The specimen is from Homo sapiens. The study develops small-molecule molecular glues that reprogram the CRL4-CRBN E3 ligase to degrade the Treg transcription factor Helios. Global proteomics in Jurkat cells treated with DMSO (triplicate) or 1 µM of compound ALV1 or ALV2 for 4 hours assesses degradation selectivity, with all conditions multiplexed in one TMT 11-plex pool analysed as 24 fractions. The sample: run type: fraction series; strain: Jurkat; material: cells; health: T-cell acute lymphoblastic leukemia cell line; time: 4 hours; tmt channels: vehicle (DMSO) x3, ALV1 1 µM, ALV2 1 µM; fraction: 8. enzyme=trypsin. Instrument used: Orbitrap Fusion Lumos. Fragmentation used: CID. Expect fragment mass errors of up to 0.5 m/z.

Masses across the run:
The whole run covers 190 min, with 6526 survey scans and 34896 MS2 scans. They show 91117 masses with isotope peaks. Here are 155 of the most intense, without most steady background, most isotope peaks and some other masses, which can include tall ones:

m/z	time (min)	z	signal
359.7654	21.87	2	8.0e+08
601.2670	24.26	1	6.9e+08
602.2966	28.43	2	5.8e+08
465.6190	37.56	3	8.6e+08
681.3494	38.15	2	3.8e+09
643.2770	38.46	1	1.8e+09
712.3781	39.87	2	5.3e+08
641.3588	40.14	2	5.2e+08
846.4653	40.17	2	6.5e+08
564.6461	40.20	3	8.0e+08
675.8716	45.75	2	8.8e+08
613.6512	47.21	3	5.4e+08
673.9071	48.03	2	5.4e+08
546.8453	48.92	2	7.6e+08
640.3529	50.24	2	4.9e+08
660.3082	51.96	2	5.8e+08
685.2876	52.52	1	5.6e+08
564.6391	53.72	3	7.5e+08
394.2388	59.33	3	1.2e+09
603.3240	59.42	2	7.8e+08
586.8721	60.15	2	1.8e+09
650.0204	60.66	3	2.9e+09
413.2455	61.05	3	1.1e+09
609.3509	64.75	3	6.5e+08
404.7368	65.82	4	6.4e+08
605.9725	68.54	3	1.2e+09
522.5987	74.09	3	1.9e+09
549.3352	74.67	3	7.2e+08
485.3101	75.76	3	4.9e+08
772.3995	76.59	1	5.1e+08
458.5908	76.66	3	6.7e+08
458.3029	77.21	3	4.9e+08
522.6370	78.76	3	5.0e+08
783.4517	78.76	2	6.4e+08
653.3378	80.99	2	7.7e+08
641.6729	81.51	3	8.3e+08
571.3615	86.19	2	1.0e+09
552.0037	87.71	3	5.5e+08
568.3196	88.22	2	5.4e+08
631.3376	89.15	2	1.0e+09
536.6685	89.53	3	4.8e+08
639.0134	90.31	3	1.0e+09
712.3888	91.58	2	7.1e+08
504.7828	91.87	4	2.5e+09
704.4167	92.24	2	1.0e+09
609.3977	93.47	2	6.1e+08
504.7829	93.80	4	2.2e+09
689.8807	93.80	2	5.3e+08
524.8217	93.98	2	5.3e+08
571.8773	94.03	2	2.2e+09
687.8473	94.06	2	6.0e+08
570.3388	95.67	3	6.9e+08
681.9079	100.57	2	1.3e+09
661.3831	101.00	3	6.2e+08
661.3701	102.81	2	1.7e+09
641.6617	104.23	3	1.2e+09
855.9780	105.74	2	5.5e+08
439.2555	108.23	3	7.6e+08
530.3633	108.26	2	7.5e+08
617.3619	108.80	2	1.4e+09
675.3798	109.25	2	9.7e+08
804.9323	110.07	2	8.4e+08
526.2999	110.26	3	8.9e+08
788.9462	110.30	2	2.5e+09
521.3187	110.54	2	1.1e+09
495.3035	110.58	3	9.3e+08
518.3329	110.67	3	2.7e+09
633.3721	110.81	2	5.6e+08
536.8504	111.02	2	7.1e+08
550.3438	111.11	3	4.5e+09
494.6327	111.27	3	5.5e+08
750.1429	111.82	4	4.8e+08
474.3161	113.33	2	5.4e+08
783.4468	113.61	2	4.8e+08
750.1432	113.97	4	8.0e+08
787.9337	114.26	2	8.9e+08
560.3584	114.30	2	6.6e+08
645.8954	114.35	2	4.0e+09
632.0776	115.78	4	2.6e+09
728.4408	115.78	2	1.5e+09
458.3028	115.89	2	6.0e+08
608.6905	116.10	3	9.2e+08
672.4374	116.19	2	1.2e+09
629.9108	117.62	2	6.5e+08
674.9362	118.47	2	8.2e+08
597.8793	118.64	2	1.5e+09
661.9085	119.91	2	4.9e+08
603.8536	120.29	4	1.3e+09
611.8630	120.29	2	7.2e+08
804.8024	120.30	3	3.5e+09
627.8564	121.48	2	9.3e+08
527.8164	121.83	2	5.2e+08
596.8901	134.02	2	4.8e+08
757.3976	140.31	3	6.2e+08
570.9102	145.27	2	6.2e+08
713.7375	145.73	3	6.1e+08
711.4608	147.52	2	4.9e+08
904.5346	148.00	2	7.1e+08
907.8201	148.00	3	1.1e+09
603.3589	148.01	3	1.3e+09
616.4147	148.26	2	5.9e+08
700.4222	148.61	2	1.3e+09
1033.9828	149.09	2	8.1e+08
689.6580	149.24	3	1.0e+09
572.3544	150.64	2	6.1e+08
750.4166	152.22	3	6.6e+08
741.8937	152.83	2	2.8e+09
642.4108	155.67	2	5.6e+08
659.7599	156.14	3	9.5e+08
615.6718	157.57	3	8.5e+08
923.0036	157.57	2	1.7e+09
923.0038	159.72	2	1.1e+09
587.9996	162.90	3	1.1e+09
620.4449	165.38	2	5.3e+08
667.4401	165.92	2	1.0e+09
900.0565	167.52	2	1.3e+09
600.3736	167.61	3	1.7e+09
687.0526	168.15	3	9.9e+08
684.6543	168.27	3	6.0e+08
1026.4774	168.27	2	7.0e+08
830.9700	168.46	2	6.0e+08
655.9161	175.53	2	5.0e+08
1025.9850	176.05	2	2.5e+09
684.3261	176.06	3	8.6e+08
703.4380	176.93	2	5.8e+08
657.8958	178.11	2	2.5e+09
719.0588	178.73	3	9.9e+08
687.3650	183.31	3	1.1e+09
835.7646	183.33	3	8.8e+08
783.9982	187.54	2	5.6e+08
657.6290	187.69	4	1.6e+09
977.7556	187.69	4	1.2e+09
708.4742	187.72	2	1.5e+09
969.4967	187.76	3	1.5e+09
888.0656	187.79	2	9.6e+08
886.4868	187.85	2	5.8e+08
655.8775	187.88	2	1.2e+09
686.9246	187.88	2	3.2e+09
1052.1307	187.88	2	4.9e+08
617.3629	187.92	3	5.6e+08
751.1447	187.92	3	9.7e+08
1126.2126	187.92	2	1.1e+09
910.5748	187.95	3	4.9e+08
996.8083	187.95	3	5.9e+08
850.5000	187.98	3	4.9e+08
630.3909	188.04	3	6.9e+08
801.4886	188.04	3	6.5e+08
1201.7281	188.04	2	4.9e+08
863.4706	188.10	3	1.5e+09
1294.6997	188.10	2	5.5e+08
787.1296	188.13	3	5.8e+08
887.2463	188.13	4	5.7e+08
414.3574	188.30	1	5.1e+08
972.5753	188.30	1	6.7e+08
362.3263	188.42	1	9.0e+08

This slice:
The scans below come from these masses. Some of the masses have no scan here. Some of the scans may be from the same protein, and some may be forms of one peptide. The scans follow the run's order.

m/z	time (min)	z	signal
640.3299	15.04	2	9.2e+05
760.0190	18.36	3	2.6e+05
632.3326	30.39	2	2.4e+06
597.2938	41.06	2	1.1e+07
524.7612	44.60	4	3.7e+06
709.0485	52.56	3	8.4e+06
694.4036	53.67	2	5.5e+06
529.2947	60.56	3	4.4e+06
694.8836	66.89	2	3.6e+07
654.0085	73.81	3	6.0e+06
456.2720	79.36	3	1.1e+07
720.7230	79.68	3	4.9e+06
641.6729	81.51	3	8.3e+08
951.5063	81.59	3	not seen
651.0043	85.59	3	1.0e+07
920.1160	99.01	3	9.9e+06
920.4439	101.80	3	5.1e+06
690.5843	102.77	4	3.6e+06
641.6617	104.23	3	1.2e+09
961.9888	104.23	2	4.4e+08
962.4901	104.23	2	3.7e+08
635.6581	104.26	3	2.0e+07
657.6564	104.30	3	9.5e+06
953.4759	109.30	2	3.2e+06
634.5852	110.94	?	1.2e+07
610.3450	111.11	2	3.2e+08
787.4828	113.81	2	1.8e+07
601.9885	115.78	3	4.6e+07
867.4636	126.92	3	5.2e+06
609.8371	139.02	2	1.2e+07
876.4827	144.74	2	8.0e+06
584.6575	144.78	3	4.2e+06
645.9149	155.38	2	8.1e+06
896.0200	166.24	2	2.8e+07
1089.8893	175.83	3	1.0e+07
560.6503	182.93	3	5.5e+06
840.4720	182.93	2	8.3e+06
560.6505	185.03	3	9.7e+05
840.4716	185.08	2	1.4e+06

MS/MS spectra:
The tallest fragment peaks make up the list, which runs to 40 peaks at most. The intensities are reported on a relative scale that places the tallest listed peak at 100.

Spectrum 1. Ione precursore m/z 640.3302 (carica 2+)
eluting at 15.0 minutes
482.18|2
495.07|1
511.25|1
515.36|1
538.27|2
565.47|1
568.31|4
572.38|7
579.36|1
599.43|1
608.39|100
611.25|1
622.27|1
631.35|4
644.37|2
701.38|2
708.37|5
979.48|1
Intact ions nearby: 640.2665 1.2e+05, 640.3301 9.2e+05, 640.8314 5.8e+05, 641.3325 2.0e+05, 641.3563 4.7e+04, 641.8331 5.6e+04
Ions assigned: 708.37: y6+, 572.38: b4+, 701.38: b5+ +E, 631.35: parent-H2O++
Candidate peptides:
#1 [+229.1629]-AVGDEM[+15.9949]GTVR (prob. 90%)
Source protein: Serine/threonine-protein kinase 4 (STK4, Q13043)

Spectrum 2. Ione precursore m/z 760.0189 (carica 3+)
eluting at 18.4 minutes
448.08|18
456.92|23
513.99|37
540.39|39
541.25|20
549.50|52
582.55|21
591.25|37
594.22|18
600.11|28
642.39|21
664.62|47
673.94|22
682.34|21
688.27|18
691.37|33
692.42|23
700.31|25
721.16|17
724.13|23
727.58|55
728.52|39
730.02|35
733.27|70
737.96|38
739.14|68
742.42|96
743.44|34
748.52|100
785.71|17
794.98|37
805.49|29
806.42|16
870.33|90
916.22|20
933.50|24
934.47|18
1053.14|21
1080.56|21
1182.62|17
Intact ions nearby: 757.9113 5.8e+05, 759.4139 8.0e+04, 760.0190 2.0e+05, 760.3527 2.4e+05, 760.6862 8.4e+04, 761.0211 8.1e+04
Ions assigned: 691.37: y6+, 805.49: y7+ +N, 933.50: y8+ +Q, 1080.56: y9+ +M[+15.9949], 591.25: y10++ +T, 682.34: b4+, 456.92: b6++ +DD, 513.99: b7++ +N, 549.50: b8++ +A, 600.11: b9++ +T, 916.22: b15++, 582.55: y10-H2O++, 785.71: b12-H2O++, 448.08: y3+ or b6-H2O++, 806.42: y7+ iso1, 934.47: y8+ iso1
Candidate peptides:
#1 [+229.1629]-TLHTDDNATM[+15.9949]QNGGEC[+57.0215]LR (prob. 99%)
Source protein: Importin-9 (IPO9, Q96P70)

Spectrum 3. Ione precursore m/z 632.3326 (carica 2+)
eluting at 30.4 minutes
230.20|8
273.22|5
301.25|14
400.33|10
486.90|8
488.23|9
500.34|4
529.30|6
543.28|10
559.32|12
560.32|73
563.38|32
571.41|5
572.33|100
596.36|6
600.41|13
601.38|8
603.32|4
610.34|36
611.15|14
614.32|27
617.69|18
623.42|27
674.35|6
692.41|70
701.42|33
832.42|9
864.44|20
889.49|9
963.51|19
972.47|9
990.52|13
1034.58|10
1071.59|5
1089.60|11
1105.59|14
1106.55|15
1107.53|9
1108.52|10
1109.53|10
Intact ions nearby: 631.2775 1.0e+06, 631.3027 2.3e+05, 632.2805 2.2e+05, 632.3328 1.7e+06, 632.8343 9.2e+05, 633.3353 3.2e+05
Compared with scan 1, this peptide measures about 16.00 Da lighter. Recurring here: that scan's b4+ and b5+. Moved by the same mass: scan 1's y6+ to 692.41.
Ions assigned: 563.38: y5+, 692.41: y6+ +E, 864.44: y8+ +GD, 963.51: y9+ +V, 301.25: b1+ +[+229.1629]-A, 400.33: b2+ +V, 572.33: b4+ +GD, 701.42: b5+ +E, 832.42: b6+ +M, 889.49: b7+ +G, 990.52: b8+ +T, 1089.60: b9+ +V, 674.35: y6-H2O+, 972.47: b8-H2O+, 1071.59: b9-H2O+, 273.22: a1+, 623.42: parent-H2O++
Candidate peptides:
#1 [+229.1629]-AVGDEMGTVR (prob. 99%)
Source protein: Serine/threonine-protein kinase 4 (STK4, Q13043)

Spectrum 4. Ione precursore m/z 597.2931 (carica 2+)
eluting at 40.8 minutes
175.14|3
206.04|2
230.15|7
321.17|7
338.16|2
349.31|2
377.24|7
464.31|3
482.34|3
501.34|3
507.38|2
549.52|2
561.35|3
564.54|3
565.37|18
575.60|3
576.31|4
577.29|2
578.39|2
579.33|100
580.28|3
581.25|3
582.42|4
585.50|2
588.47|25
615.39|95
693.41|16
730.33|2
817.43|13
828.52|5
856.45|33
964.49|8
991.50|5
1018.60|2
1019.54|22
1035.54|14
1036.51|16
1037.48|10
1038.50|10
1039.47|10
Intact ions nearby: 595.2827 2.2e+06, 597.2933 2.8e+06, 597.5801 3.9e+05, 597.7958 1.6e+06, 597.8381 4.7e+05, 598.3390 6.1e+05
Ions assigned: 175.14: y1+ +R, 338.16: y2+ +Y, 501.34: y3+ +Y, 615.39: y4+ +N, 730.33: y5+ +D, 817.43: y6+ +S, 377.24: b1+ +[+229.1629]-F, 464.31: b2+ +S, 579.33: b3+ +D, 693.41: b4+ +N, 856.45: b5+ +Y, 1019.54: b6+ +Y, 321.17: y2-NH3+, 561.35: b3-H2O+, 349.31: a1+, 828.52: a5+, 991.50: a6+, 588.47: parent-H2O++, 580.28: b3+ iso1
Candidate peptides:
#1 [+229.1629]-FSDNYYR (prob. 99%)
Source protein: Transcription initiation factor TFIID subunit 2 (TAF2, Q6P1X5)

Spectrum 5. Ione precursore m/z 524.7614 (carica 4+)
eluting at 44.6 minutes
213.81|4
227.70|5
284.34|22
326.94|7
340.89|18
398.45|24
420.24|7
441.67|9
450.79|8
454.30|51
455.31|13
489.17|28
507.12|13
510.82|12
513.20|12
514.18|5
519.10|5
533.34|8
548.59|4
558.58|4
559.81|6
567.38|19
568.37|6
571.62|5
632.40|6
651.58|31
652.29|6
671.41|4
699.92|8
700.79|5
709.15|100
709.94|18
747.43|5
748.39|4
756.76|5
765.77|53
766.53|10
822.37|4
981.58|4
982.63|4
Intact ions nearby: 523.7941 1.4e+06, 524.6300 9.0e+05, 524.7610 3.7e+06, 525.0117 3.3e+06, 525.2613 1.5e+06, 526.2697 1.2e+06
Ions assigned: 420.24: y4+, 533.34: y5+ +L, 632.40: y6+ +V, 747.43: y7+ +D, 981.58: y9+ +PH, 651.58: y11++ +C[+57.0215]C[+57.0215], 709.15: y12++ +N[+0.9840], 765.77: y13++ +L, 510.82: y13+++, 822.37: y14++ +L, 454.30: b2+ +[+229.1629]-SH, 227.70: b2++, 567.38: b3+ +L, 284.34: b3++, 340.89: b4++ +L, 398.45: b5++ +N[+0.9840], 489.17: b10+++, 699.92: y12-H2O++, 455.31: b2+ iso1, 568.37: b3+ iso1
Candidate peptides:
#1 [+229.1629]-SHLLN[+0.9840]C[+57.0215]C[+57.0215]PHDVLSGTR (prob. 95%)
Source protein: Putative RNA-binding protein Luc7-like 2 (LUC7L2, Q9Y383)

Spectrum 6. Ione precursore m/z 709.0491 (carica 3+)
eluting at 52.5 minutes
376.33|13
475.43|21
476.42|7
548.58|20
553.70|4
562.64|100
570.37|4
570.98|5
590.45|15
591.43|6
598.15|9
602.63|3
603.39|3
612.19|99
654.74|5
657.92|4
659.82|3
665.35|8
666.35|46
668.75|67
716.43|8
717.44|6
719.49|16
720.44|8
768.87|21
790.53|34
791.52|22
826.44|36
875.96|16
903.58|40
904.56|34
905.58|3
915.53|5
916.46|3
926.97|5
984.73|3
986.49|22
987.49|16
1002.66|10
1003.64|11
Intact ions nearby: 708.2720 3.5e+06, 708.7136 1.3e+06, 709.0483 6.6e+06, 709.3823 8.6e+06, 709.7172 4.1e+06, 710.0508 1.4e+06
Ions assigned: none
Candidate peptides: no confident match

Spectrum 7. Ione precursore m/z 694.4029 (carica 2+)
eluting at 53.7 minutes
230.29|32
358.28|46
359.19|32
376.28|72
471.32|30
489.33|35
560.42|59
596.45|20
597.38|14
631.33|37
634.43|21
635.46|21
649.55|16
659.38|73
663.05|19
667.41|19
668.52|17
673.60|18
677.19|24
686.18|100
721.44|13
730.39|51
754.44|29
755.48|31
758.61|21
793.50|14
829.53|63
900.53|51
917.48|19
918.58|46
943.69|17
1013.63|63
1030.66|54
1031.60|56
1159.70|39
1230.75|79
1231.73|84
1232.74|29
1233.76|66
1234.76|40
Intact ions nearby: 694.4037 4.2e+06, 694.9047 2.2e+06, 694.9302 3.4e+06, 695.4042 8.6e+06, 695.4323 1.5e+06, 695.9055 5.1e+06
Ions assigned: 376.28: y1+ +K[+229.1629], 596.45: y3+ +GY, 667.41: y4+ +A, 754.44: y5+ +S, 917.48: y6+ +Y, 1030.66: y7+ +L, 358.28: b1+ +[+229.1629]-Q, 471.32: b2+ +L, 634.43: b3+ +Y, 721.44: b4+ +S
Candidate peptides:
#1 [+229.1629]-QLYSAGYK[+229.1629] (prob. 99%)
Source protein: Helicase POLQ-like (HELQ, Q8TDG4)

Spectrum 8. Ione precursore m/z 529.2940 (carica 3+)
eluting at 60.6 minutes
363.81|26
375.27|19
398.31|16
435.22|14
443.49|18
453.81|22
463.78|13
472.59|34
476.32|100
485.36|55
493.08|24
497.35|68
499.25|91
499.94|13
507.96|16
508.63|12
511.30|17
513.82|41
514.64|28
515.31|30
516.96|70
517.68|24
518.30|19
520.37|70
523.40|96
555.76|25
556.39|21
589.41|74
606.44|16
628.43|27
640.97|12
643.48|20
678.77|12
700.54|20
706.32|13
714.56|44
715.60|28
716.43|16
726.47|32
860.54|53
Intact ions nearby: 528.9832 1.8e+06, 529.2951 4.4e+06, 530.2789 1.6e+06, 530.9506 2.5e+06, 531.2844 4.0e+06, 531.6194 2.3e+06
Ions assigned: 375.27: y3+ +SLR, 476.32: y4+ +T, 589.41: y5+ +L, 726.47: y6+ +H, 363.81: y6++, 472.59: y8++ +GC[+57.0215], 556.39: b3+ +[+229.1629]-VNL, 643.48: b4+ +S, 700.54: b5+ +G, 860.54: b6+ +C[+57.0215], 499.25: b7++ +H, 555.76: b8++ +L, 606.44: b9++ +T, 706.32: b11++ +SL, 640.97: b10-H2O++, 523.40: parent-H2O+++
Candidate peptides:
#1 [+229.1629]-VNLSGC[+57.0215]HLTSLR (prob. 99%)
Source protein: F-box/LRR-repeat protein 18 (FBXL18, Q96ME1)

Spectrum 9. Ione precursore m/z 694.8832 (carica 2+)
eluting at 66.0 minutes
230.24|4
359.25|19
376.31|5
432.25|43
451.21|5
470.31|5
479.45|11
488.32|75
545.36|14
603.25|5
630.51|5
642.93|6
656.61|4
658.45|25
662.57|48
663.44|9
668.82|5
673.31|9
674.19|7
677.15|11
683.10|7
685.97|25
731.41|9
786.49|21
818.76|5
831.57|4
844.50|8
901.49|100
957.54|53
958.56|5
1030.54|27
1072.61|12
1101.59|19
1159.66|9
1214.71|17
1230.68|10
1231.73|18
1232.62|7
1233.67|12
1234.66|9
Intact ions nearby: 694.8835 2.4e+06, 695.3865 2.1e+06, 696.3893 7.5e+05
Ions assigned: 359.25: y3+ +ALR, 488.32: y4+ +E, 603.25: y5+ +D, 731.41: y6+ +Q, 844.50: y7+ +I, 957.54: y8+ +L, 479.45: y8++, 1072.61: y9+ +D, 432.25: b2+ +[+229.1629]-SD, 545.36: b3+ +L, 658.45: b4+ +I, 786.49: b5+ +Q, 901.49: b6+ +D, 1030.54: b7+ +E, 1101.59: b8+ +A, 1214.71: b9+ +L, 630.51: a4+, 685.97: parent-H2O++, 958.56: y8+ iso1
Candidate peptides:
#1 [+229.1629]-SDLIQDEALR (prob. 99%)
Source protein: E3 SUMO-protein ligase NSE2 (NSMCE2, Q96MF7)

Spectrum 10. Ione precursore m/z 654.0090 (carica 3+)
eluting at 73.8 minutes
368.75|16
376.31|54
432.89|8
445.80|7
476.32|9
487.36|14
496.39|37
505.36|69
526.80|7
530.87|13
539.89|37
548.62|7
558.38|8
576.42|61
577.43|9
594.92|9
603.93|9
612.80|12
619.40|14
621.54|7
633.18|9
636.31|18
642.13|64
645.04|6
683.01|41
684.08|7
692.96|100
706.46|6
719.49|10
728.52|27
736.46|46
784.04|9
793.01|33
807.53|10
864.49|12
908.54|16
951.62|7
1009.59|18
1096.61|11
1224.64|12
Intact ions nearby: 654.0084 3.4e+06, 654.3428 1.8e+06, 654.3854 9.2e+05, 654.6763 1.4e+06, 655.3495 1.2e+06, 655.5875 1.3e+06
Ions assigned: 376.31: y1+ +K[+229.1629], 505.36: y2+ +E, 576.42: y3+ +A, 736.46: y4+ +C[+57.0215], 368.75: y4++, 864.49: y5+ +Q, 432.89: y5++, 951.62: y6+ +S, 476.32: y6++, 526.80: y7++ +T, 619.40: b3+ +[+229.1629]-ELF, 706.46: b4+ +S, 807.53: b5+ +T, 908.54: b6+ +T, 1009.59: b7+ +T, 1096.61: b8+ +S, 1224.64: b9+ +Q, 612.80: b9++, 692.96: b10++ +C[+57.0215], 728.52: b11++ +A, 793.01: b12++ +E, 487.36: y2-H2O+, 558.38: y3-H2O+, 445.80: b6-H2O++, 496.39: b7-H2O++, 539.89: b8-H2O++, 603.93: b9-H2O++, 784.04: b12-H2O++, 719.49: b11-H2O++ or y4-NH3+
Candidate peptides:
#1 [+229.1629]-ELFSTTTSQC[+57.0215]AEK[+229.1629] (prob. 99%)
Source protein: WD repeat-containing protein 91 (WDR91, A4D1P6)

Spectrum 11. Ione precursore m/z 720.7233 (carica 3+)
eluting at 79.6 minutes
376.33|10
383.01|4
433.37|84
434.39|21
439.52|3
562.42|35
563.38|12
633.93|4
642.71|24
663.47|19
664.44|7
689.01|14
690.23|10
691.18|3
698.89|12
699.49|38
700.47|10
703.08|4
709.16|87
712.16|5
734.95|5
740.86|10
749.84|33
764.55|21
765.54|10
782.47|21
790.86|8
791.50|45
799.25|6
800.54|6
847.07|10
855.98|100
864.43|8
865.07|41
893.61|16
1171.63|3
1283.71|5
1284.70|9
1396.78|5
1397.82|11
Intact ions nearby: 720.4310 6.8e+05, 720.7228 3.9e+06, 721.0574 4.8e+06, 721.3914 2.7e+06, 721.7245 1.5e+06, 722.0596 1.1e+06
Ions assigned: 376.33: y1+ +K[+229.1629], 433.37: y2+ +G, 562.42: y3+ +E, 663.47: y4+ +T, 764.55: y5+ +T, 383.01: y5++, 439.52: y6++ +I, 1283.71: b13+, 642.71: b13++, 1396.78: b14+ +I, 698.89: b14++, 749.84: b15++ +T, 864.43: b17++ +TE, 790.86: b16-H2O++, 434.39: y2+ iso1, 563.38: y3+ iso1, 765.54: y5+ iso1
Candidate peptides:
#1 TVVSGSC[+57.0215]AAHSLLITTEGK[+229.1629] (prob. 99%)
Source protein: Protein RCC2 (RCC2, Q9P258)

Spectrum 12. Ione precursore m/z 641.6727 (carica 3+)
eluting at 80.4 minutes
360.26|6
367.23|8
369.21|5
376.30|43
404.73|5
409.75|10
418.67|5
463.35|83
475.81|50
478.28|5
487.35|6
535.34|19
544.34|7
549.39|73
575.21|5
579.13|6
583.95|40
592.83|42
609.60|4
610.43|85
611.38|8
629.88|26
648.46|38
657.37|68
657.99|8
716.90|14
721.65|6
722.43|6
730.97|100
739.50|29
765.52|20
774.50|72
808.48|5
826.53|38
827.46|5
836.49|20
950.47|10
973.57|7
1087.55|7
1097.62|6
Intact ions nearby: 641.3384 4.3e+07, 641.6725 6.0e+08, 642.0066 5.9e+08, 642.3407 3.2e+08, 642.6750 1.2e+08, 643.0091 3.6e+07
Ions assigned: 376.30: y1+ +K[+229.1629], 463.35: y2+ +S, 610.43: y3+ +F, 739.50: y4+ +E, 826.53: y5+ +S, 973.57: y6+ +F, 487.35: y6++, 1087.55: y7+ +N, 544.34: y7++, 367.23: b1+ +[+229.1629]-H, 369.21: b5++, 836.49: b6+ +V, 418.67: b6++, 950.47: b7+ +N, 475.81: b7++, 1097.62: b8+ +F, 549.39: b8++, 592.83: b9++ +S, 657.37: b10++ +E, 774.50: b12++ +FS, 808.48: y5-H2O+, 478.28: y6-H2O++, 535.34: y7-H2O++, 409.75: b6-H2O++, 583.95: b9-H2O++, 648.46: b10-H2O++, 765.52: b12-H2O++, 611.38: y3+ iso1, 827.46: y5+ iso1
Candidate peptides:
#1 [+229.1629]-HPDASVNFSEFSK[+229.1629] (prob. 99%)
Source protein: High mobility group protein B1 (HMGB1, P09429)

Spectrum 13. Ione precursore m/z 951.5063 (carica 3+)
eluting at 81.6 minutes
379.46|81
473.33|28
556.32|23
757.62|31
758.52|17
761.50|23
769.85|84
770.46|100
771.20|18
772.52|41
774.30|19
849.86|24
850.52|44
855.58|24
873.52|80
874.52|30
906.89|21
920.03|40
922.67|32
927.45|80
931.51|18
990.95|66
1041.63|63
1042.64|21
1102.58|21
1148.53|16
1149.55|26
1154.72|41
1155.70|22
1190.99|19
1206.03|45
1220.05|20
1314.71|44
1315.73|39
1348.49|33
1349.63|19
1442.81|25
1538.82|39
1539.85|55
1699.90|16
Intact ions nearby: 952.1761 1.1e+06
Ions assigned: none
Candidate peptides: unidentified

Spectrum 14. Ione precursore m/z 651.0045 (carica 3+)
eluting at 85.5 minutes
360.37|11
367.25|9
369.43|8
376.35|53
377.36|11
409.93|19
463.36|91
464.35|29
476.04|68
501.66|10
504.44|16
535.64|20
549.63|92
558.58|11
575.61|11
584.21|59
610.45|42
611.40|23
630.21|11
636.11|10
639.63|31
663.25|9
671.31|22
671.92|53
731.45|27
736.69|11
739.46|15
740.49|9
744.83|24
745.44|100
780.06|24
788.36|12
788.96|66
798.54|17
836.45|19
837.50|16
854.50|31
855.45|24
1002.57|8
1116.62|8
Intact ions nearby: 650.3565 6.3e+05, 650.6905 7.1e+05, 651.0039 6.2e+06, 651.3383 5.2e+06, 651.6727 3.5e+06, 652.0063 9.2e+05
Against scan 12, the neutral mass is about 28.00 Da heavier. The peaks in common include scan 12's b5++, b6+, b7++, b8++, y1+, y2+, y3+ and y4+. Shifted by that mass, divided by the ion's charge: that scan's b10++ to 671.31, b12++ to 788.36, y5+ to 854.50, y6++ to 501.66, y7++ to 558.58.
Ions assigned: 376.35: y1+ +K[+229.1629], 463.36: y2+ +S, 610.45: y3+ +F, 739.46: y4+ +E, 854.50: y5+ +S[+27.9949], 501.66: y6++ +F, 558.58: y7++ +N, 367.25: b1+ +[+229.1629]-H, 369.43: b5++, 836.45: b6+ +V, 476.04: b7++ +N, 549.63: b8++ +F, 671.31: b10++ +S[+27.9949]E, 788.36: b12++ +FS, 409.93: b6-H2O++, 744.83: b11++ or y11++, 377.36: y1+ iso1, 740.49: y4+ iso1
Candidate peptides:
#1 [+229.1629]-HPDASVNFS[+27.9949]EFSK[+229.1629] (prob. 90%)
Source protein: High mobility group protein B1 (HMGB1, P09429)

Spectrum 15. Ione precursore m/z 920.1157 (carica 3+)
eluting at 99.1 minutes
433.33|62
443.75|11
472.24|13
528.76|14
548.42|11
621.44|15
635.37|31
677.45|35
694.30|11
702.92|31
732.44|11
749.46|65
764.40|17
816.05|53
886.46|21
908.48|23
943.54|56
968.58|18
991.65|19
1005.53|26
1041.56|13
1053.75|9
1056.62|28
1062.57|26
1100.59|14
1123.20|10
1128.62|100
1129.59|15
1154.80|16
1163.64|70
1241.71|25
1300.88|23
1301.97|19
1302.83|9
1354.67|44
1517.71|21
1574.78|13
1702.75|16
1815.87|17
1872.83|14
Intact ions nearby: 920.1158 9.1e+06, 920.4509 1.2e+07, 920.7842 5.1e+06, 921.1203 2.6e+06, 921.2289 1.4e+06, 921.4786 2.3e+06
Ions assigned: 433.33: y2+ +GK[+229.1629], 548.42: y3+ +D, 635.37: y4+ +S, 749.46: y5+ +N, 886.46: y6+ +H, 443.75: y6++, 943.54: y7+ +G, 472.24: y7++, 1056.62: y8+ +L, 528.76: y8++, 1241.71: y10+ +GQ, 621.44: y10++, 702.92: y11++ +Y, 816.05: y13++ +PE, 1041.56: y17++, 1123.20: y18++ +Y, 677.45: b4+, 764.40: b5+ +S, 968.58: b7+ +FG, 1128.62: b8+ +C[+57.0215], 1354.67: b10+ +PE, 1517.71: b11+ +Y, 1574.78: b12+ +G, 1702.75: b13+ +Q, 1815.87: b14+ +L, 908.48: b14++, 1872.83: b15+ +G, 1005.53: b16++ +H, 1062.57: b17++ +N, 1163.64: b19++ +SD, 732.44: y5-NH3+, 1053.75: b17-H2O++, 1154.80: b19-H2O++, 1100.59: a8+, 1129.59: b8+ iso1
Candidate peptides:
#1 [+229.1629]-GNLYSFGC[+57.0215]PEYGQLGHNSDGK[+229.1629] (prob. 99%)
Source protein: Protein RCC2 (RCC2, Q9P258)

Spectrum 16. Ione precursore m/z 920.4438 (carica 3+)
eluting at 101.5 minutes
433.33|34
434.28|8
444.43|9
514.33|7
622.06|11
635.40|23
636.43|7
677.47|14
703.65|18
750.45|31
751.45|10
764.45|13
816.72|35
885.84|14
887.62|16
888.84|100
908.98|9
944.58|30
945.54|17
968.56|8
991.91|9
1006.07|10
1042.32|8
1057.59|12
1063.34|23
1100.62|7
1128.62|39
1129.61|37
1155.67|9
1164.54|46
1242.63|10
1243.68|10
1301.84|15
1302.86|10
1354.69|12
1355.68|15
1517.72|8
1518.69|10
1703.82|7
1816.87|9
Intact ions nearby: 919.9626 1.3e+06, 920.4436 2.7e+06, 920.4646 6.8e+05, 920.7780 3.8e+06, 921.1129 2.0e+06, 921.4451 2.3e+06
Against scan 15, the neutral mass is about 0.98 Da heavier. Recurring here: that scan's b4+, b5+, b7+, b8+, b10+, b11+, y2+ and y4+.
Ions assigned: 433.33: y2+ +GK[+229.1629], 635.40: y4+ +SD, 750.45: y5+ +N[+0.9840], 444.43: y6++ +H, 944.58: y7+ +G, 1057.59: y8+ +L, 1242.63: y10+ +GQ, 622.06: y10++, 703.65: y11++ +Y, 816.72: y13++ +PE, 1042.32: y17++, 514.33: b3+ +[+229.1629]-GNL, 677.47: b4+ +Y, 764.45: b5+ +S, 968.56: b7+ +FG, 1128.62: b8+ +C[+57.0215], 1354.69: b10+ +PE, 1517.72: b11+ +Y, 1063.34: b17++, 1100.62: a8+, 887.62: y6+ or y14-H2O++, 434.28: y2+ iso1, 636.43: y4+ iso1, 751.45: y5+ iso1, 945.54: y7+ iso1, 1243.68: y10+ iso1
Candidate peptides:
#1 [+229.1629]-GNLYSFGC[+57.0215]PEYGQLGHN[+0.9840]SDGK[+229.1629] (prob. 98%)
Source protein: Protein RCC2 (RCC2, Q9P258)

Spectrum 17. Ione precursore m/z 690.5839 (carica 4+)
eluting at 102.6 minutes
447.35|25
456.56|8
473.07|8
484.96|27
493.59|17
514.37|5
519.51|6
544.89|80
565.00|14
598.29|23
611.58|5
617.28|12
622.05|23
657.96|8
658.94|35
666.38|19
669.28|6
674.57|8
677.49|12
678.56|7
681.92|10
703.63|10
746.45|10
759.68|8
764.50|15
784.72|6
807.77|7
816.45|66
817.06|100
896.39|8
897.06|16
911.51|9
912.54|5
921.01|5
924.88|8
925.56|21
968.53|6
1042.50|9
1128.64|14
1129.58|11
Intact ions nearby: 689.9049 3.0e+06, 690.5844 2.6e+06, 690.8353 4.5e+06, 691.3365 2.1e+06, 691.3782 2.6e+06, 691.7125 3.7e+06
The same neutral mass as scan 16, at another charge. Shared peaks include that scan's b3+, b4+, b5+, b7+, b8+, y10++, y11++ and y13++.
Ions assigned: 473.07: y7++, 622.05: y10++ +GQL, 703.63: y11++ +Y, 816.45: y13++ +PE, 544.89: y13+++, 896.39: y14++ +C[+57.0215], 598.29: y14+++, 924.88: y15++ +G, 666.38: y16+++ +F, 514.37: b3+ +[+229.1629]-GNL, 677.49: b4+ +Y, 764.50: b5+ +S, 911.51: b6+ +F, 968.53: b7+ +G, 484.96: b7++, 1128.64: b8+ +C[+57.0215], 565.00: b8++, 746.45: b5-H2O+, 617.28: y15+++ or y4-H2O+, 678.56: b4+ iso1, 912.54: b6+ iso1, 1129.58: b8+ iso1
Candidate peptides:
#1 [+229.1629]-GNLYSFGC[+57.0215]PEYGQLGHN[+0.9840]SDGK[+229.1629] (prob. 65%)
#2 [+229.1629]-GNLYSFGC[+57.0215]PEYGQ[+0.9840]LGHNSDGK[+229.1629] (prob. 15%)
The doubt is over which residue is modified.
Source protein: Protein RCC2 (RCC2, Q9P258), if the peptide is right

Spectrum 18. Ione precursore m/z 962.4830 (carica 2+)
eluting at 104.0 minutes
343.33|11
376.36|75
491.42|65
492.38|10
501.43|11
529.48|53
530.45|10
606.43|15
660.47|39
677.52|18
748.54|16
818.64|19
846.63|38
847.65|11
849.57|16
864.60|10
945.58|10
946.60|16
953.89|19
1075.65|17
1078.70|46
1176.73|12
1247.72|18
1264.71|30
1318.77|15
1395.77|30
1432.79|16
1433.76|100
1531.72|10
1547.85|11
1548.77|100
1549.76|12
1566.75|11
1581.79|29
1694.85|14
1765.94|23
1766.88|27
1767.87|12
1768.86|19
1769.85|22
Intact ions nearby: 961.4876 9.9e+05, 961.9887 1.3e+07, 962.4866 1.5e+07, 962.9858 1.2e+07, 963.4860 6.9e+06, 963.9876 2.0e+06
Ions assigned: 376.36: y1+ +K[+229.1629], 491.42: y2+ +D, 606.43: y3+ +D, 677.52: y4+ +A, 748.54: y5+ +A, 849.57: y6+ +T, 1078.70: y8+ +NN[+0.9840], 1264.71: y9+ +W, 1395.77: y10+ +M, 1581.79: y12+ +GE, 343.33: b1+ +[+229.1629]-L, 529.48: b3+ +GE, 660.47: b4+ +M, 846.63: b5+ +W, 1075.65: b7+ +NN[+0.9840], 1176.73: b8+ +T, 1247.72: b9+ +A, 1318.77: b10+ +A, 1433.76: b11+ +D, 1548.77: b12+ +D, 946.60: y7-H2O+, 1531.72: b12-NH3+, 501.43: a3+, 818.64: a5+, 953.89: parent-H2O++, 492.38: y2+ iso1, 530.45: b3+ iso1, 847.65: b5+ iso1, 1549.76: b12+ iso1
Candidate peptides:
#1 [+229.1629]-LGEMWNN[+0.9840]TAADDK[+229.1629] (prob. 50%)
#2 [+229.1629]-LGEMWN[+0.9840]NTAADDK[+229.1629] (prob. 50%)
The doubt is over which residue is modified.
Source protein: High mobility group protein B1 (HMGB1, P09429) (or a close relative)

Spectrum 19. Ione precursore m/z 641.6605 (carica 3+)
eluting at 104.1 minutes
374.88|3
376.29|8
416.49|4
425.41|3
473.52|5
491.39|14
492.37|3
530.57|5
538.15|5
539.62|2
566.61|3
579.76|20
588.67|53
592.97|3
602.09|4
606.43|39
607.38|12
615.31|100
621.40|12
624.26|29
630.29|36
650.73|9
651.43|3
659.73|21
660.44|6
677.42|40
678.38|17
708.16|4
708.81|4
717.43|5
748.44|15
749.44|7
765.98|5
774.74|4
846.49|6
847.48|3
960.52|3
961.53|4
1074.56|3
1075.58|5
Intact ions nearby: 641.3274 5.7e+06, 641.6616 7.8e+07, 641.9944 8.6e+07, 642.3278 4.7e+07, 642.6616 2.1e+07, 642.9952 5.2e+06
Ions assigned: 376.29: y1+ +K[+229.1629], 491.39: y2+ +D, 606.43: y3+ +D, 677.42: y4+ +A, 748.44: y5+ +A, 374.88: y5++, 425.41: y6++ +T, 660.44: b4+, 846.49: b5+ +W, 960.52: b6+ +N, 1074.56: b7+ +N, 588.67: b8++ +T, 659.73: b10++ +AA, 579.76: b8-H2O++ or b8-NH3++, 492.37: y2+ iso1, 607.38: y3+ iso1, 678.38: y4+ iso1, 749.44: y5+ iso1, 847.48: b5+ iso1
Candidate peptides:
#1 [+229.1629]-LGEMWNNTAADDK[+229.1629] (prob. 99%)
Source protein: High mobility group protein B1 (HMGB1, P09429) (or a close relative)

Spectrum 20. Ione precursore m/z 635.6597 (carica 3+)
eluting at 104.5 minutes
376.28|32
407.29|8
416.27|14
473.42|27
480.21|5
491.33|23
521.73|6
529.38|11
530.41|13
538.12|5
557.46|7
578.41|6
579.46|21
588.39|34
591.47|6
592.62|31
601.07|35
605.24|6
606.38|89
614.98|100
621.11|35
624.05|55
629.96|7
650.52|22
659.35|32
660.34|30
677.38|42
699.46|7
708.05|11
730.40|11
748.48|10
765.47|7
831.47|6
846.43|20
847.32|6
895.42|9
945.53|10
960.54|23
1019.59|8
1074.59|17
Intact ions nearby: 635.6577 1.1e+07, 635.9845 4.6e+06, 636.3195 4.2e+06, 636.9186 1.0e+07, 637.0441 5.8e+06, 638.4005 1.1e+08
Ions assigned: none
Candidate peptides: unknown

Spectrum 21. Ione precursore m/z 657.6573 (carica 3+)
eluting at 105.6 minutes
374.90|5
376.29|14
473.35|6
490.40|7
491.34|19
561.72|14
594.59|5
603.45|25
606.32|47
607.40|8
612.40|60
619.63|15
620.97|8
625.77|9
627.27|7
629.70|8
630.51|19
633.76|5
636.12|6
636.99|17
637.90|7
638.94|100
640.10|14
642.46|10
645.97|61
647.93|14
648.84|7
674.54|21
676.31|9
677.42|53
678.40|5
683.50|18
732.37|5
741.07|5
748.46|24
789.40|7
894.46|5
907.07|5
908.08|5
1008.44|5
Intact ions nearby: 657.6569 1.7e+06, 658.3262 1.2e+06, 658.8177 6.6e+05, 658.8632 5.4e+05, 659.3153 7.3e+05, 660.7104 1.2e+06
Compared with scan 19, the neutral mass is about 47.99 Da heavier. Shared peaks include scan 19's y1+, y2+, y3+, y4+, y5+ and y5++. Shifted by that mass, divided by the ion's charge: scan 19's b5+ to 894.46, b6+ to 1008.44, b8++ to 612.40, b10++ to 683.50.
Ions assigned: 376.29: y1+ +K[+229.1629], 491.34: y2+ +D, 606.32: y3+ +D, 677.42: y4+ +A, 748.46: y5+ +A, 374.90: y5++, 676.31: b4+, 894.46: b5+ +W[+31.9898], 1008.44: b6+ +N, 561.72: b7++ +N, 612.40: b8++ +T, 647.93: b9++ +A, 683.50: b10++ +A, 741.07: b11++ +D, 603.45: b8-H2O++, 638.94: b9-H2O++, 674.54: b10-H2O++, 789.40: b12-H2O++, 607.40: y3+ iso1, 678.40: y4+ iso1
Candidate peptides:
#1 [+229.1629]-LGEM[+15.9949]W[+31.9898]NNTAADDK[+229.1629] (prob. 90%)
Source protein: High mobility group protein B1 (HMGB1, P09429) (or a close relative)

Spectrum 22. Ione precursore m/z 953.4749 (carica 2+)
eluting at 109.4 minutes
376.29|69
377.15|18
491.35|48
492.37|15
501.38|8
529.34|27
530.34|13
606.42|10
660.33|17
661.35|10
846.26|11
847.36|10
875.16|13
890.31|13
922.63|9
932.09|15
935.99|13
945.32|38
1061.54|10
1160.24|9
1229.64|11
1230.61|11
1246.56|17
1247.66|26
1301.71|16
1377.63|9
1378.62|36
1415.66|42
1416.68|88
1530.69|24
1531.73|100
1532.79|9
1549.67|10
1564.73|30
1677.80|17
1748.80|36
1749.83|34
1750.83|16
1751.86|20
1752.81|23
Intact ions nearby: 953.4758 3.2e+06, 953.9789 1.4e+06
Ions assigned: 376.29: y1+ +K[+229.1629], 491.35: y2+ +D, 606.42: y3+ +D, 1246.56: y9+, 1377.63: y10+ +M, 529.34: b3+ +[+229.1629]-LGE, 660.33: b4+ +M, 1229.64: b9+, 1415.66: b11+ +AD, 1530.69: b12+ +D, 501.38: a3+, 945.32: parent-NH3++, 377.15: y1+ iso1, 492.37: y2+ iso1
Candidate peptides:
#1 [+229.1629]-LGEMWN[-17.0265]NTAADDK[+229.1629] (prob. 35%)
#2 [+229.1629]-LGEMWNN[-17.0265]TAADDK[+229.1629] (prob. 35%)
The doubt is over which residue is modified.
Source protein: High mobility group protein B1 (HMGB1, P09429) (or a close relative), if the peptide is right

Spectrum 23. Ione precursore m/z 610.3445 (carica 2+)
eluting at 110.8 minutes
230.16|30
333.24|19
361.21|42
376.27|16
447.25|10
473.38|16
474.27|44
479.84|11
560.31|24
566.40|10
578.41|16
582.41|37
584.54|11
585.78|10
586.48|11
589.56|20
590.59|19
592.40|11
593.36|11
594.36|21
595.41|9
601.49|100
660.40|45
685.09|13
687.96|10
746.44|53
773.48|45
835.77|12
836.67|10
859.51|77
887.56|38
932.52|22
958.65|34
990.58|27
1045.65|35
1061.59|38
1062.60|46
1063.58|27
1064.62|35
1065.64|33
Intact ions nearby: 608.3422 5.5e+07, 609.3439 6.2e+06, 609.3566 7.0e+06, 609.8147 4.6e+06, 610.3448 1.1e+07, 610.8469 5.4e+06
Ions assigned: 447.25: y4+, 560.31: y5+ +L, 746.44: y6+ +W, 859.51: y7+ +L, 361.21: b1+ +[+229.1629]-M, 474.27: b2+ +L, 660.40: b3+ +W, 773.48: b4+ +L, 887.56: b5+ +N, 958.65: b6+ +A, 1045.65: b7+ +S, 333.24: y3+ or a1+, 601.49: parent-H2O++
Candidate peptides:
#1 [+229.1629]-MLWLNASR (prob. 99%)
Source protein: FACT complex subunit SSRP1 (SSRP1, Q08945)

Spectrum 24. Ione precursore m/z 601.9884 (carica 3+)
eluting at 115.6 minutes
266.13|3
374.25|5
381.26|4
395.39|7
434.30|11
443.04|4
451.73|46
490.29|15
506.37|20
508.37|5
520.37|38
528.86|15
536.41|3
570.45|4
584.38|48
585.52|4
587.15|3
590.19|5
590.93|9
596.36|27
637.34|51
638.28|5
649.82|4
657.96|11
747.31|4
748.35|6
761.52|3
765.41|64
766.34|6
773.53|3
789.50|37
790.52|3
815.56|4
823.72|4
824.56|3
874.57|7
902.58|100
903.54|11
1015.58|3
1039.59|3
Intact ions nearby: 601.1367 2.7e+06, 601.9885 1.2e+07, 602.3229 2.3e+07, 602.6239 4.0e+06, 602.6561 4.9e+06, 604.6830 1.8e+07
Ions assigned: 490.29: y4+, 637.34: y5+ +F, 765.41: y6+ +Q, 451.73: y7++ +H, 1015.58: y8+ +I, 508.37: y8++, 649.82: y10++ +PW, 506.37: b2+ +[+229.1629]-LY, 789.50: b4+ +PW, 902.58: b5+ +I, 1039.59: b6+ +H, 520.37: b6++, 584.38: b7++ +Q, 657.96: b8++ +F, 815.56: b11++ +SNN, 748.35: y6-NH3+, 374.25: y6-H2O++, 761.52: a4+, 874.57: a5+, 596.36: parent-H2O+++, 638.28: y5+ iso1, 766.34: y6+ iso1, 790.52: b4+ iso1, 903.54: b5+ iso1
Candidate peptides:
#1 [+229.1629]-LYPWIHQFSNNR (prob. 99%)
Source protein: Carnosine N-methyltransferase (CARNMT1, Q8N4J0)

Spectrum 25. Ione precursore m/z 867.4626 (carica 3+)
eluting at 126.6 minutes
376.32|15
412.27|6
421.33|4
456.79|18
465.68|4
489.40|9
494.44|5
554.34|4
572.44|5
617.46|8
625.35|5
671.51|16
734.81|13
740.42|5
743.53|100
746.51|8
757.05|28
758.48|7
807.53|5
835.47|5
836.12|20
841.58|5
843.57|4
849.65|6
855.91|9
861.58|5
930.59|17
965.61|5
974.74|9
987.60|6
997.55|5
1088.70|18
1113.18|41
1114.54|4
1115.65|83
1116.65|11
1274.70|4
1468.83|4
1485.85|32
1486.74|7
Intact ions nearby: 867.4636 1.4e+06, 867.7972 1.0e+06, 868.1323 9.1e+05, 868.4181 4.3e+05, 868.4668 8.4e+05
Ions assigned: 376.32: y1+ +K[+229.1629], 489.40: y2+ +L, 617.46: y3+ +Q, 746.51: y4+ +E, 861.58: y5+ +D, 974.74: y6+ +L, 1088.70: y7+ +N, 1274.70: y8+ +W, 1485.85: y10+ +PN, 743.53: y10++, 807.53: y11++ +Q, 836.12: y12++ +G, 965.61: y15++ +STA, 572.44: b4+, 671.51: b5+ +V, 758.48: b6+ +S, 930.59: b8+ +TA, 987.60: b9+ +G, 1115.65: b10+ +Q, 757.05: b13++ +PNW, 1113.18: b19++, 843.57: y5-H2O+, 1468.83: y10-NH3+, 554.34: b4-H2O+, 740.42: b6-H2O+, 841.58: b7-H2O+, 734.81: y10-H2O++ or y10-NH3++, 1116.65: b10+ iso1, 1486.74: y10+ iso1
Candidate peptides:
#1 [+229.1629]-ASPSVSTAGQPNWNLDEQLK[+229.1629] (prob. 99%)
Source protein: AT-rich interactive domain-containing protein 3B (ARID3B, Q8IVW6)

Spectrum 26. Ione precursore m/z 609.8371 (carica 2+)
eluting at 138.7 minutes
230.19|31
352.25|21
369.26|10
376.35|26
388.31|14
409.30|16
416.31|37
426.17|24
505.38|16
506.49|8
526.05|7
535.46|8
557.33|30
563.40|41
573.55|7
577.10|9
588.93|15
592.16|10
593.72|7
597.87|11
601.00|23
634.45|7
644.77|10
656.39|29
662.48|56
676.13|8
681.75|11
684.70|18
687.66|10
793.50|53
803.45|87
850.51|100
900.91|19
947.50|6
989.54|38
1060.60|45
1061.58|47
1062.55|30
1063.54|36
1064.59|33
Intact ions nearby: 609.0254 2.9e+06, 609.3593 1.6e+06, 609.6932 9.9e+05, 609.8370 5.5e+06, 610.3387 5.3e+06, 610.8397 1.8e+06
Ions assigned: 369.26: y3+ +PPR, 426.17: y4+ +G, 557.33: y5+ +M, 656.39: y6+ +V, 803.45: y7+ +F, 416.31: b1+ +[+229.1629]-W, 563.40: b2+ +F, 662.48: b3+ +V, 793.50: b4+ +M, 850.51: b5+ +G, 947.50: b6+ +P, 352.25: y3-NH3+, 409.30: y4-NH3+, 388.31: a1+, 535.46: a2+, 634.45: a3+, 601.00: parent-H2O++
Candidate peptides:
#1 [+229.1629]-WFVMGPPR (prob. 99%)
Source protein: Bifunctional arginine demethylase and lysyl-hydroxylase JMJD6 (JMJD6, Q6NYC1)

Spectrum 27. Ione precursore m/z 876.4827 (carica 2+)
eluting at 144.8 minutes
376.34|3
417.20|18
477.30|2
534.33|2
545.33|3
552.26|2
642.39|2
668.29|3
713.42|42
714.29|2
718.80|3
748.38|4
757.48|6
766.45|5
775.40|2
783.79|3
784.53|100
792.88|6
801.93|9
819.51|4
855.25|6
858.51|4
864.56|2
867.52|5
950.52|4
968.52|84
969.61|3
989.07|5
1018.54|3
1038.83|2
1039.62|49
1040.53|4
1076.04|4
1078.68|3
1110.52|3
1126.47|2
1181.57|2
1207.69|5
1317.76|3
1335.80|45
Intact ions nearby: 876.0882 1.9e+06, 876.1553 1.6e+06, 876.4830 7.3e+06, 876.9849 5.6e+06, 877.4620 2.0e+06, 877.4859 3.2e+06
Ions assigned: 417.20: y4+, 545.33: y5+ +Q, 713.42: y7+ +PA, 968.52: y10+ +PGT, 1110.52: y12+ +AA, 1181.57: y13+ +A, 642.39: b4+, 784.53: b6+ +AA, 1207.69: b11+, 1335.80: b12+ +Q, 950.52: y10-H2O+, 766.45: b6-H2O+, 864.56: b7-NH3+, 1317.76: b12-H2O+, 1039.62: y11+ or b9+, 867.52: parent-H2O++, 714.29: y7+ iso1, 969.61: y10+ iso1
Candidate peptides:
#1 [+229.1629]-LEVAAAPGTPAQPVAM (prob. 90%)
Source protein: COMM domain-containing protein 4 (COMMD4, Q9H0A8)

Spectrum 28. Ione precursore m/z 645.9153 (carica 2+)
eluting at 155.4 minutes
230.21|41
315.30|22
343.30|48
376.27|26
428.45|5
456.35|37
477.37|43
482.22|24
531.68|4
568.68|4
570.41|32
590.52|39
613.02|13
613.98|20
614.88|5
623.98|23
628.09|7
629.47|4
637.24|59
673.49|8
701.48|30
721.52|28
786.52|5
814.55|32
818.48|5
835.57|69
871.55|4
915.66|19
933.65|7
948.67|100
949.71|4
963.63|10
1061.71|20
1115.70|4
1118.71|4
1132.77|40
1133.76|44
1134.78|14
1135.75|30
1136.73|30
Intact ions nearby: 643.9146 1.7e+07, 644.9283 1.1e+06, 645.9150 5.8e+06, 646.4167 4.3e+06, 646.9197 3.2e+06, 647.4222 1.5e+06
Ions assigned: 376.27: y1+ +K[+229.1629], 477.37: y2+ +T, 590.52: y3+ +L, 721.52: y4+ +M, 835.57: y5+ +N, 948.67: y6+ +L, 343.30: b1+ +[+229.1629]-I, 456.35: b2+ +L, 570.41: b3+ +N, 701.48: b4+ +M, 814.55: b5+ +L, 915.66: b6+ +T, 818.48: y5-NH3+, 315.30: a1+, 428.45: a2+, 673.49: a4+, 786.52: a5+, 637.24: parent-H2O++, 949.71: y6+ iso1
Candidate peptides:
#1 [+229.1629]-ILNMLTK[+229.1629] (prob. 99%)
Source protein: Transcription initiation factor TFIID subunit 2 (TAF2, Q6P1X5)

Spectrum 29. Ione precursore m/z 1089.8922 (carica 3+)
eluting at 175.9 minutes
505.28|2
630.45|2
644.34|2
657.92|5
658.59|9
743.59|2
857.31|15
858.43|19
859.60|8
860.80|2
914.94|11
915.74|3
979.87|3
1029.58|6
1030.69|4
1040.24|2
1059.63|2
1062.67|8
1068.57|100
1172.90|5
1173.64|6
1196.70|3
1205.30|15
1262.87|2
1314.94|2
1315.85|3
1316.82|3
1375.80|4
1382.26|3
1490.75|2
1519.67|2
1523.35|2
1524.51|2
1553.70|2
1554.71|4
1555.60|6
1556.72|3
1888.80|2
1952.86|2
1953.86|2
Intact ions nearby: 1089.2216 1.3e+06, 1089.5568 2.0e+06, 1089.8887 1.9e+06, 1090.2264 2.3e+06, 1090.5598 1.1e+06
Ions assigned: none
Candidate peptides: unknown

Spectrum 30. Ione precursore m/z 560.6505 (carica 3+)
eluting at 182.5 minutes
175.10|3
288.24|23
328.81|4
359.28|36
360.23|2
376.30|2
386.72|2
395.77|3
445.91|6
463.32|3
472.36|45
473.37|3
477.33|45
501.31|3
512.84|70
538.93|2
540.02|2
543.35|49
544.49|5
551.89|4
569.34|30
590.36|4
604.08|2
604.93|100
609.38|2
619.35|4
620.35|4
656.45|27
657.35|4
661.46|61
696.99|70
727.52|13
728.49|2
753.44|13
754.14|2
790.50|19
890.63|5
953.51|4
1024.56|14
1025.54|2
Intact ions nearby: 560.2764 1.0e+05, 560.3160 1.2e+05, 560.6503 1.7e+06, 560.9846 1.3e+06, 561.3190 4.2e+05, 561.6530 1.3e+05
Ions assigned: 175.10: y1+ +R, 288.24: y2+ +L, 359.28: y3+ +A, 472.36: y4+ +L, 543.35: y5+ +A, 656.45: y6+ +I, 328.81: y6++, 727.52: y7+ +A, 890.63: y8+ +Y, 445.91: y8++, 590.36: b3+ +[+229.1629]-TVC[+57.0215], 790.50: b5+ +AE, 395.77: b5++, 953.51: b6+ +Y, 477.33: b6++, 1024.56: b7+ +A, 512.84: b7++, 569.34: b8++ +I, 604.93: b9++ +A, 696.99: b11++ +LA, 753.44: b12++ +L, 501.31: y9-H2O++, 661.46: b10++ or b4+, 360.23: y3+ iso1, 473.37: y4+ iso1, 544.49: y5+ iso1, 657.35: y6+ iso1, 728.49: y7+ iso1, 1025.54: b7+ iso1
Candidate peptides:
#1 [+229.1629]-TVC[+57.0215]AEYAIALALR (prob. 99%)
Source protein: Exosome RNA helicase MTR4 (MTREX, P42285)

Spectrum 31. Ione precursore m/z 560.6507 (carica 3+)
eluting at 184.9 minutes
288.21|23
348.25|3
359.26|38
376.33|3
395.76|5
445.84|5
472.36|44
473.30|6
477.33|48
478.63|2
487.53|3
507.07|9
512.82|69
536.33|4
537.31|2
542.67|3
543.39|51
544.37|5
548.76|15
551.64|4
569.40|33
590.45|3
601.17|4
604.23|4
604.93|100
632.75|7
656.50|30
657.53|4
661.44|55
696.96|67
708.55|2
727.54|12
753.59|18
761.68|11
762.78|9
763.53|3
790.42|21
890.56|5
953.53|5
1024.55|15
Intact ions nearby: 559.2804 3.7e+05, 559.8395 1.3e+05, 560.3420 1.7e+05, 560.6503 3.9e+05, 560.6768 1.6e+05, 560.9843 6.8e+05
The same precursor as scan 30, but 2 min later. Recurring here: scan 30's y2+, y3+, y4+, y5+, y6+, y7+, y8+ and y8++.
Ions assigned: 288.21: y2+ +LR, 359.26: y3+ +A, 472.36: y4+ +L, 543.39: y5+ +A, 656.50: y6+ +I, 727.54: y7+ +A, 890.56: y8+ +Y, 445.84: y8++, 590.45: b3+ +[+229.1629]-TVC[+57.0215], 790.42: b5+ +AE, 953.53: b6+ +Y, 477.33: b6++, 1024.55: b7+ +A, 512.82: b7++, 569.40: b8++ +I, 604.93: b9++ +A, 696.96: b11++ +LA, 753.59: b12++ +L, 661.44: b10++ or b4+, 473.30: y4+ iso1, 544.37: y5+ iso1, 657.53: y6+ iso1
Candidate peptides:
#1 [+229.1629]-TVC[+57.0215]AEYAIALALR (prob. 99%)
Source protein: Exosome RNA helicase MTR4 (MTREX, P42285)

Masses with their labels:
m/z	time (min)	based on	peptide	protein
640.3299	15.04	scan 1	[+229.1629]-AVGDEM[+15.9949]GTVR	STK4
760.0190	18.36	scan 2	[+229.1629]-TLHTDDNATM[+15.9949]QNGGEC[+57.0215]LR	IPO9
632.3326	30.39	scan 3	[+229.1629]-AVGDEMGTVR	STK4
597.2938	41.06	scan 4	[+229.1629]-FSDNYYR	TAF2
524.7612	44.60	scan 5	[+229.1629]-SHLLN[+0.9840]C[+57.0215]C[+57.0215]PHDVLSGTR	LUC7L2
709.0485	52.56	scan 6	unknown	-
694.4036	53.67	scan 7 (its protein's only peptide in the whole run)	[+229.1629]-QLYSAGYK[+229.1629]	HELQ (rests on one peptide)
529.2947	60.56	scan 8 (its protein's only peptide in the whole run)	[+229.1629]-VNLSGC[+57.0215]HLTSLR	FBXL18 (rests on one peptide)
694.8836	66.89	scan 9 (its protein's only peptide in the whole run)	[+229.1629]-SDLIQDEALR	NSMCE2 (rests on one peptide)
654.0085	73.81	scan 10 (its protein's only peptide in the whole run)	[+229.1629]-ELFSTTTSQC[+57.0215]AEK[+229.1629]	WDR91 (rests on one peptide)
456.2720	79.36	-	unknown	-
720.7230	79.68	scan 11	TVVSGSC[+57.0215]AAHSLLITTEGK[+229.1629]	RCC2
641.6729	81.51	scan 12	[+229.1629]-HPDASVNFSEFSK[+229.1629]	HMGB1
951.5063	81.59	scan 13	unknown	-
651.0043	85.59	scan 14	[+229.1629]-HPDASVNFS[+27.9949]EFSK[+229.1629]	HMGB1
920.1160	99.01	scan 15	[+229.1629]-GNLYSFGC[+57.0215]PEYGQLGHNSDGK[+229.1629]	RCC2
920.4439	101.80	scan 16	[+229.1629]-GNLYSFGC[+57.0215]PEYGQLGHN[+0.9840]SDGK[+229.1629]	RCC2
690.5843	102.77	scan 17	[+229.1629]-GNLYSFGC[+57.0215]PEYGQLGHN[+0.9840]SDGK[+229.1629] (uncertain)	RCC2, if the peptide is right
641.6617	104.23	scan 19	[+229.1629]-LGEMWNNTAADDK[+229.1629]	HMGB1 (or a close relative)
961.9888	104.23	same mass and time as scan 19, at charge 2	[+229.1629]-LGEMWNNTAADDK[+229.1629]	HMGB1 (or a close relative)
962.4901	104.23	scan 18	[+229.1629]-LGEMWNN[+0.9840]TAADDK[+229.1629] (site uncertain)	HMGB1 (or a close relative)
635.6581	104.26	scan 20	unknown	-
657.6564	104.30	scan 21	[+229.1629]-LGEM[+15.9949]W[+31.9898]NNTAADDK[+229.1629]	HMGB1 (or a close relative)
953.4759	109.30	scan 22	[+229.1629]-LGEMWN[-17.0265]NTAADDK[+229.1629] (only a guess)	HMGB1 (or a close relative), if the peptide is right
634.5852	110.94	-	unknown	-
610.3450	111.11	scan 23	[+229.1629]-MLWLNASR	SSRP1
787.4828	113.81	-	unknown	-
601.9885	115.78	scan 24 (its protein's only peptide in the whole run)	[+229.1629]-LYPWIHQFSNNR	CARNMT1 (rests on one peptide)
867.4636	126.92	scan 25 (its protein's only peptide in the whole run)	[+229.1629]-ASPSVSTAGQPNWNLDEQLK[+229.1629]	ARID3B (rests on one peptide)
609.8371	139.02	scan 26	[+229.1629]-WFVMGPPR	JMJD6
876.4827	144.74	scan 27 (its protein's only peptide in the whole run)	[+229.1629]-LEVAAAPGTPAQPVAM	COMMD4 (rests on one peptide)
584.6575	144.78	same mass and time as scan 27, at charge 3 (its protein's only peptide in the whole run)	[+229.1629]-LEVAAAPGTPAQPVAM	COMMD4 (rests on one peptide)
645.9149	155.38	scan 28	[+229.1629]-ILNMLTK[+229.1629]	TAF2
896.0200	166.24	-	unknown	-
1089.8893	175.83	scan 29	unknown	-
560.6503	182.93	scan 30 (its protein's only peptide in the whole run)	[+229.1629]-TVC[+57.0215]AEYAIALALR	MTREX (rests on one peptide)
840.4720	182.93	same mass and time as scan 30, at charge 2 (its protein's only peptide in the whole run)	[+229.1629]-TVC[+57.0215]AEYAIALALR	MTREX (rests on one peptide)
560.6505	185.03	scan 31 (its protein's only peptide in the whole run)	[+229.1629]-TVC[+57.0215]AEYAIALALR	MTREX (rests on one peptide)
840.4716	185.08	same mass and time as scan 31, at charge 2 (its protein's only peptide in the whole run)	[+229.1629]-TVC[+57.0215]AEYAIALALR	MTREX (rests on one peptide)

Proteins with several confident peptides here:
- Scans 4 and 28: 2 peptides of Transcription initiation factor TFIID subunit 2 (TAF2, Q6P1X5). These scans cover residues 789-795 and 926-932 of its 1199 residues.
- Scans 11, 15 and 16: 2 peptides of Protein RCC2 (RCC2, Q9P258). These scans cover residues 152-170 and 273-293 of its 522 residues. Scan 17 may belong here too.
- Scans 12, 14, 18, 19 and 21: 2 peptides of High mobility group protein B1 (HMGB1, P09429). These scans cover residues 31-43 and 129-141 of its 215 residues. 1 of the peptides could also come from a close relative. Scan 22 may belong here too.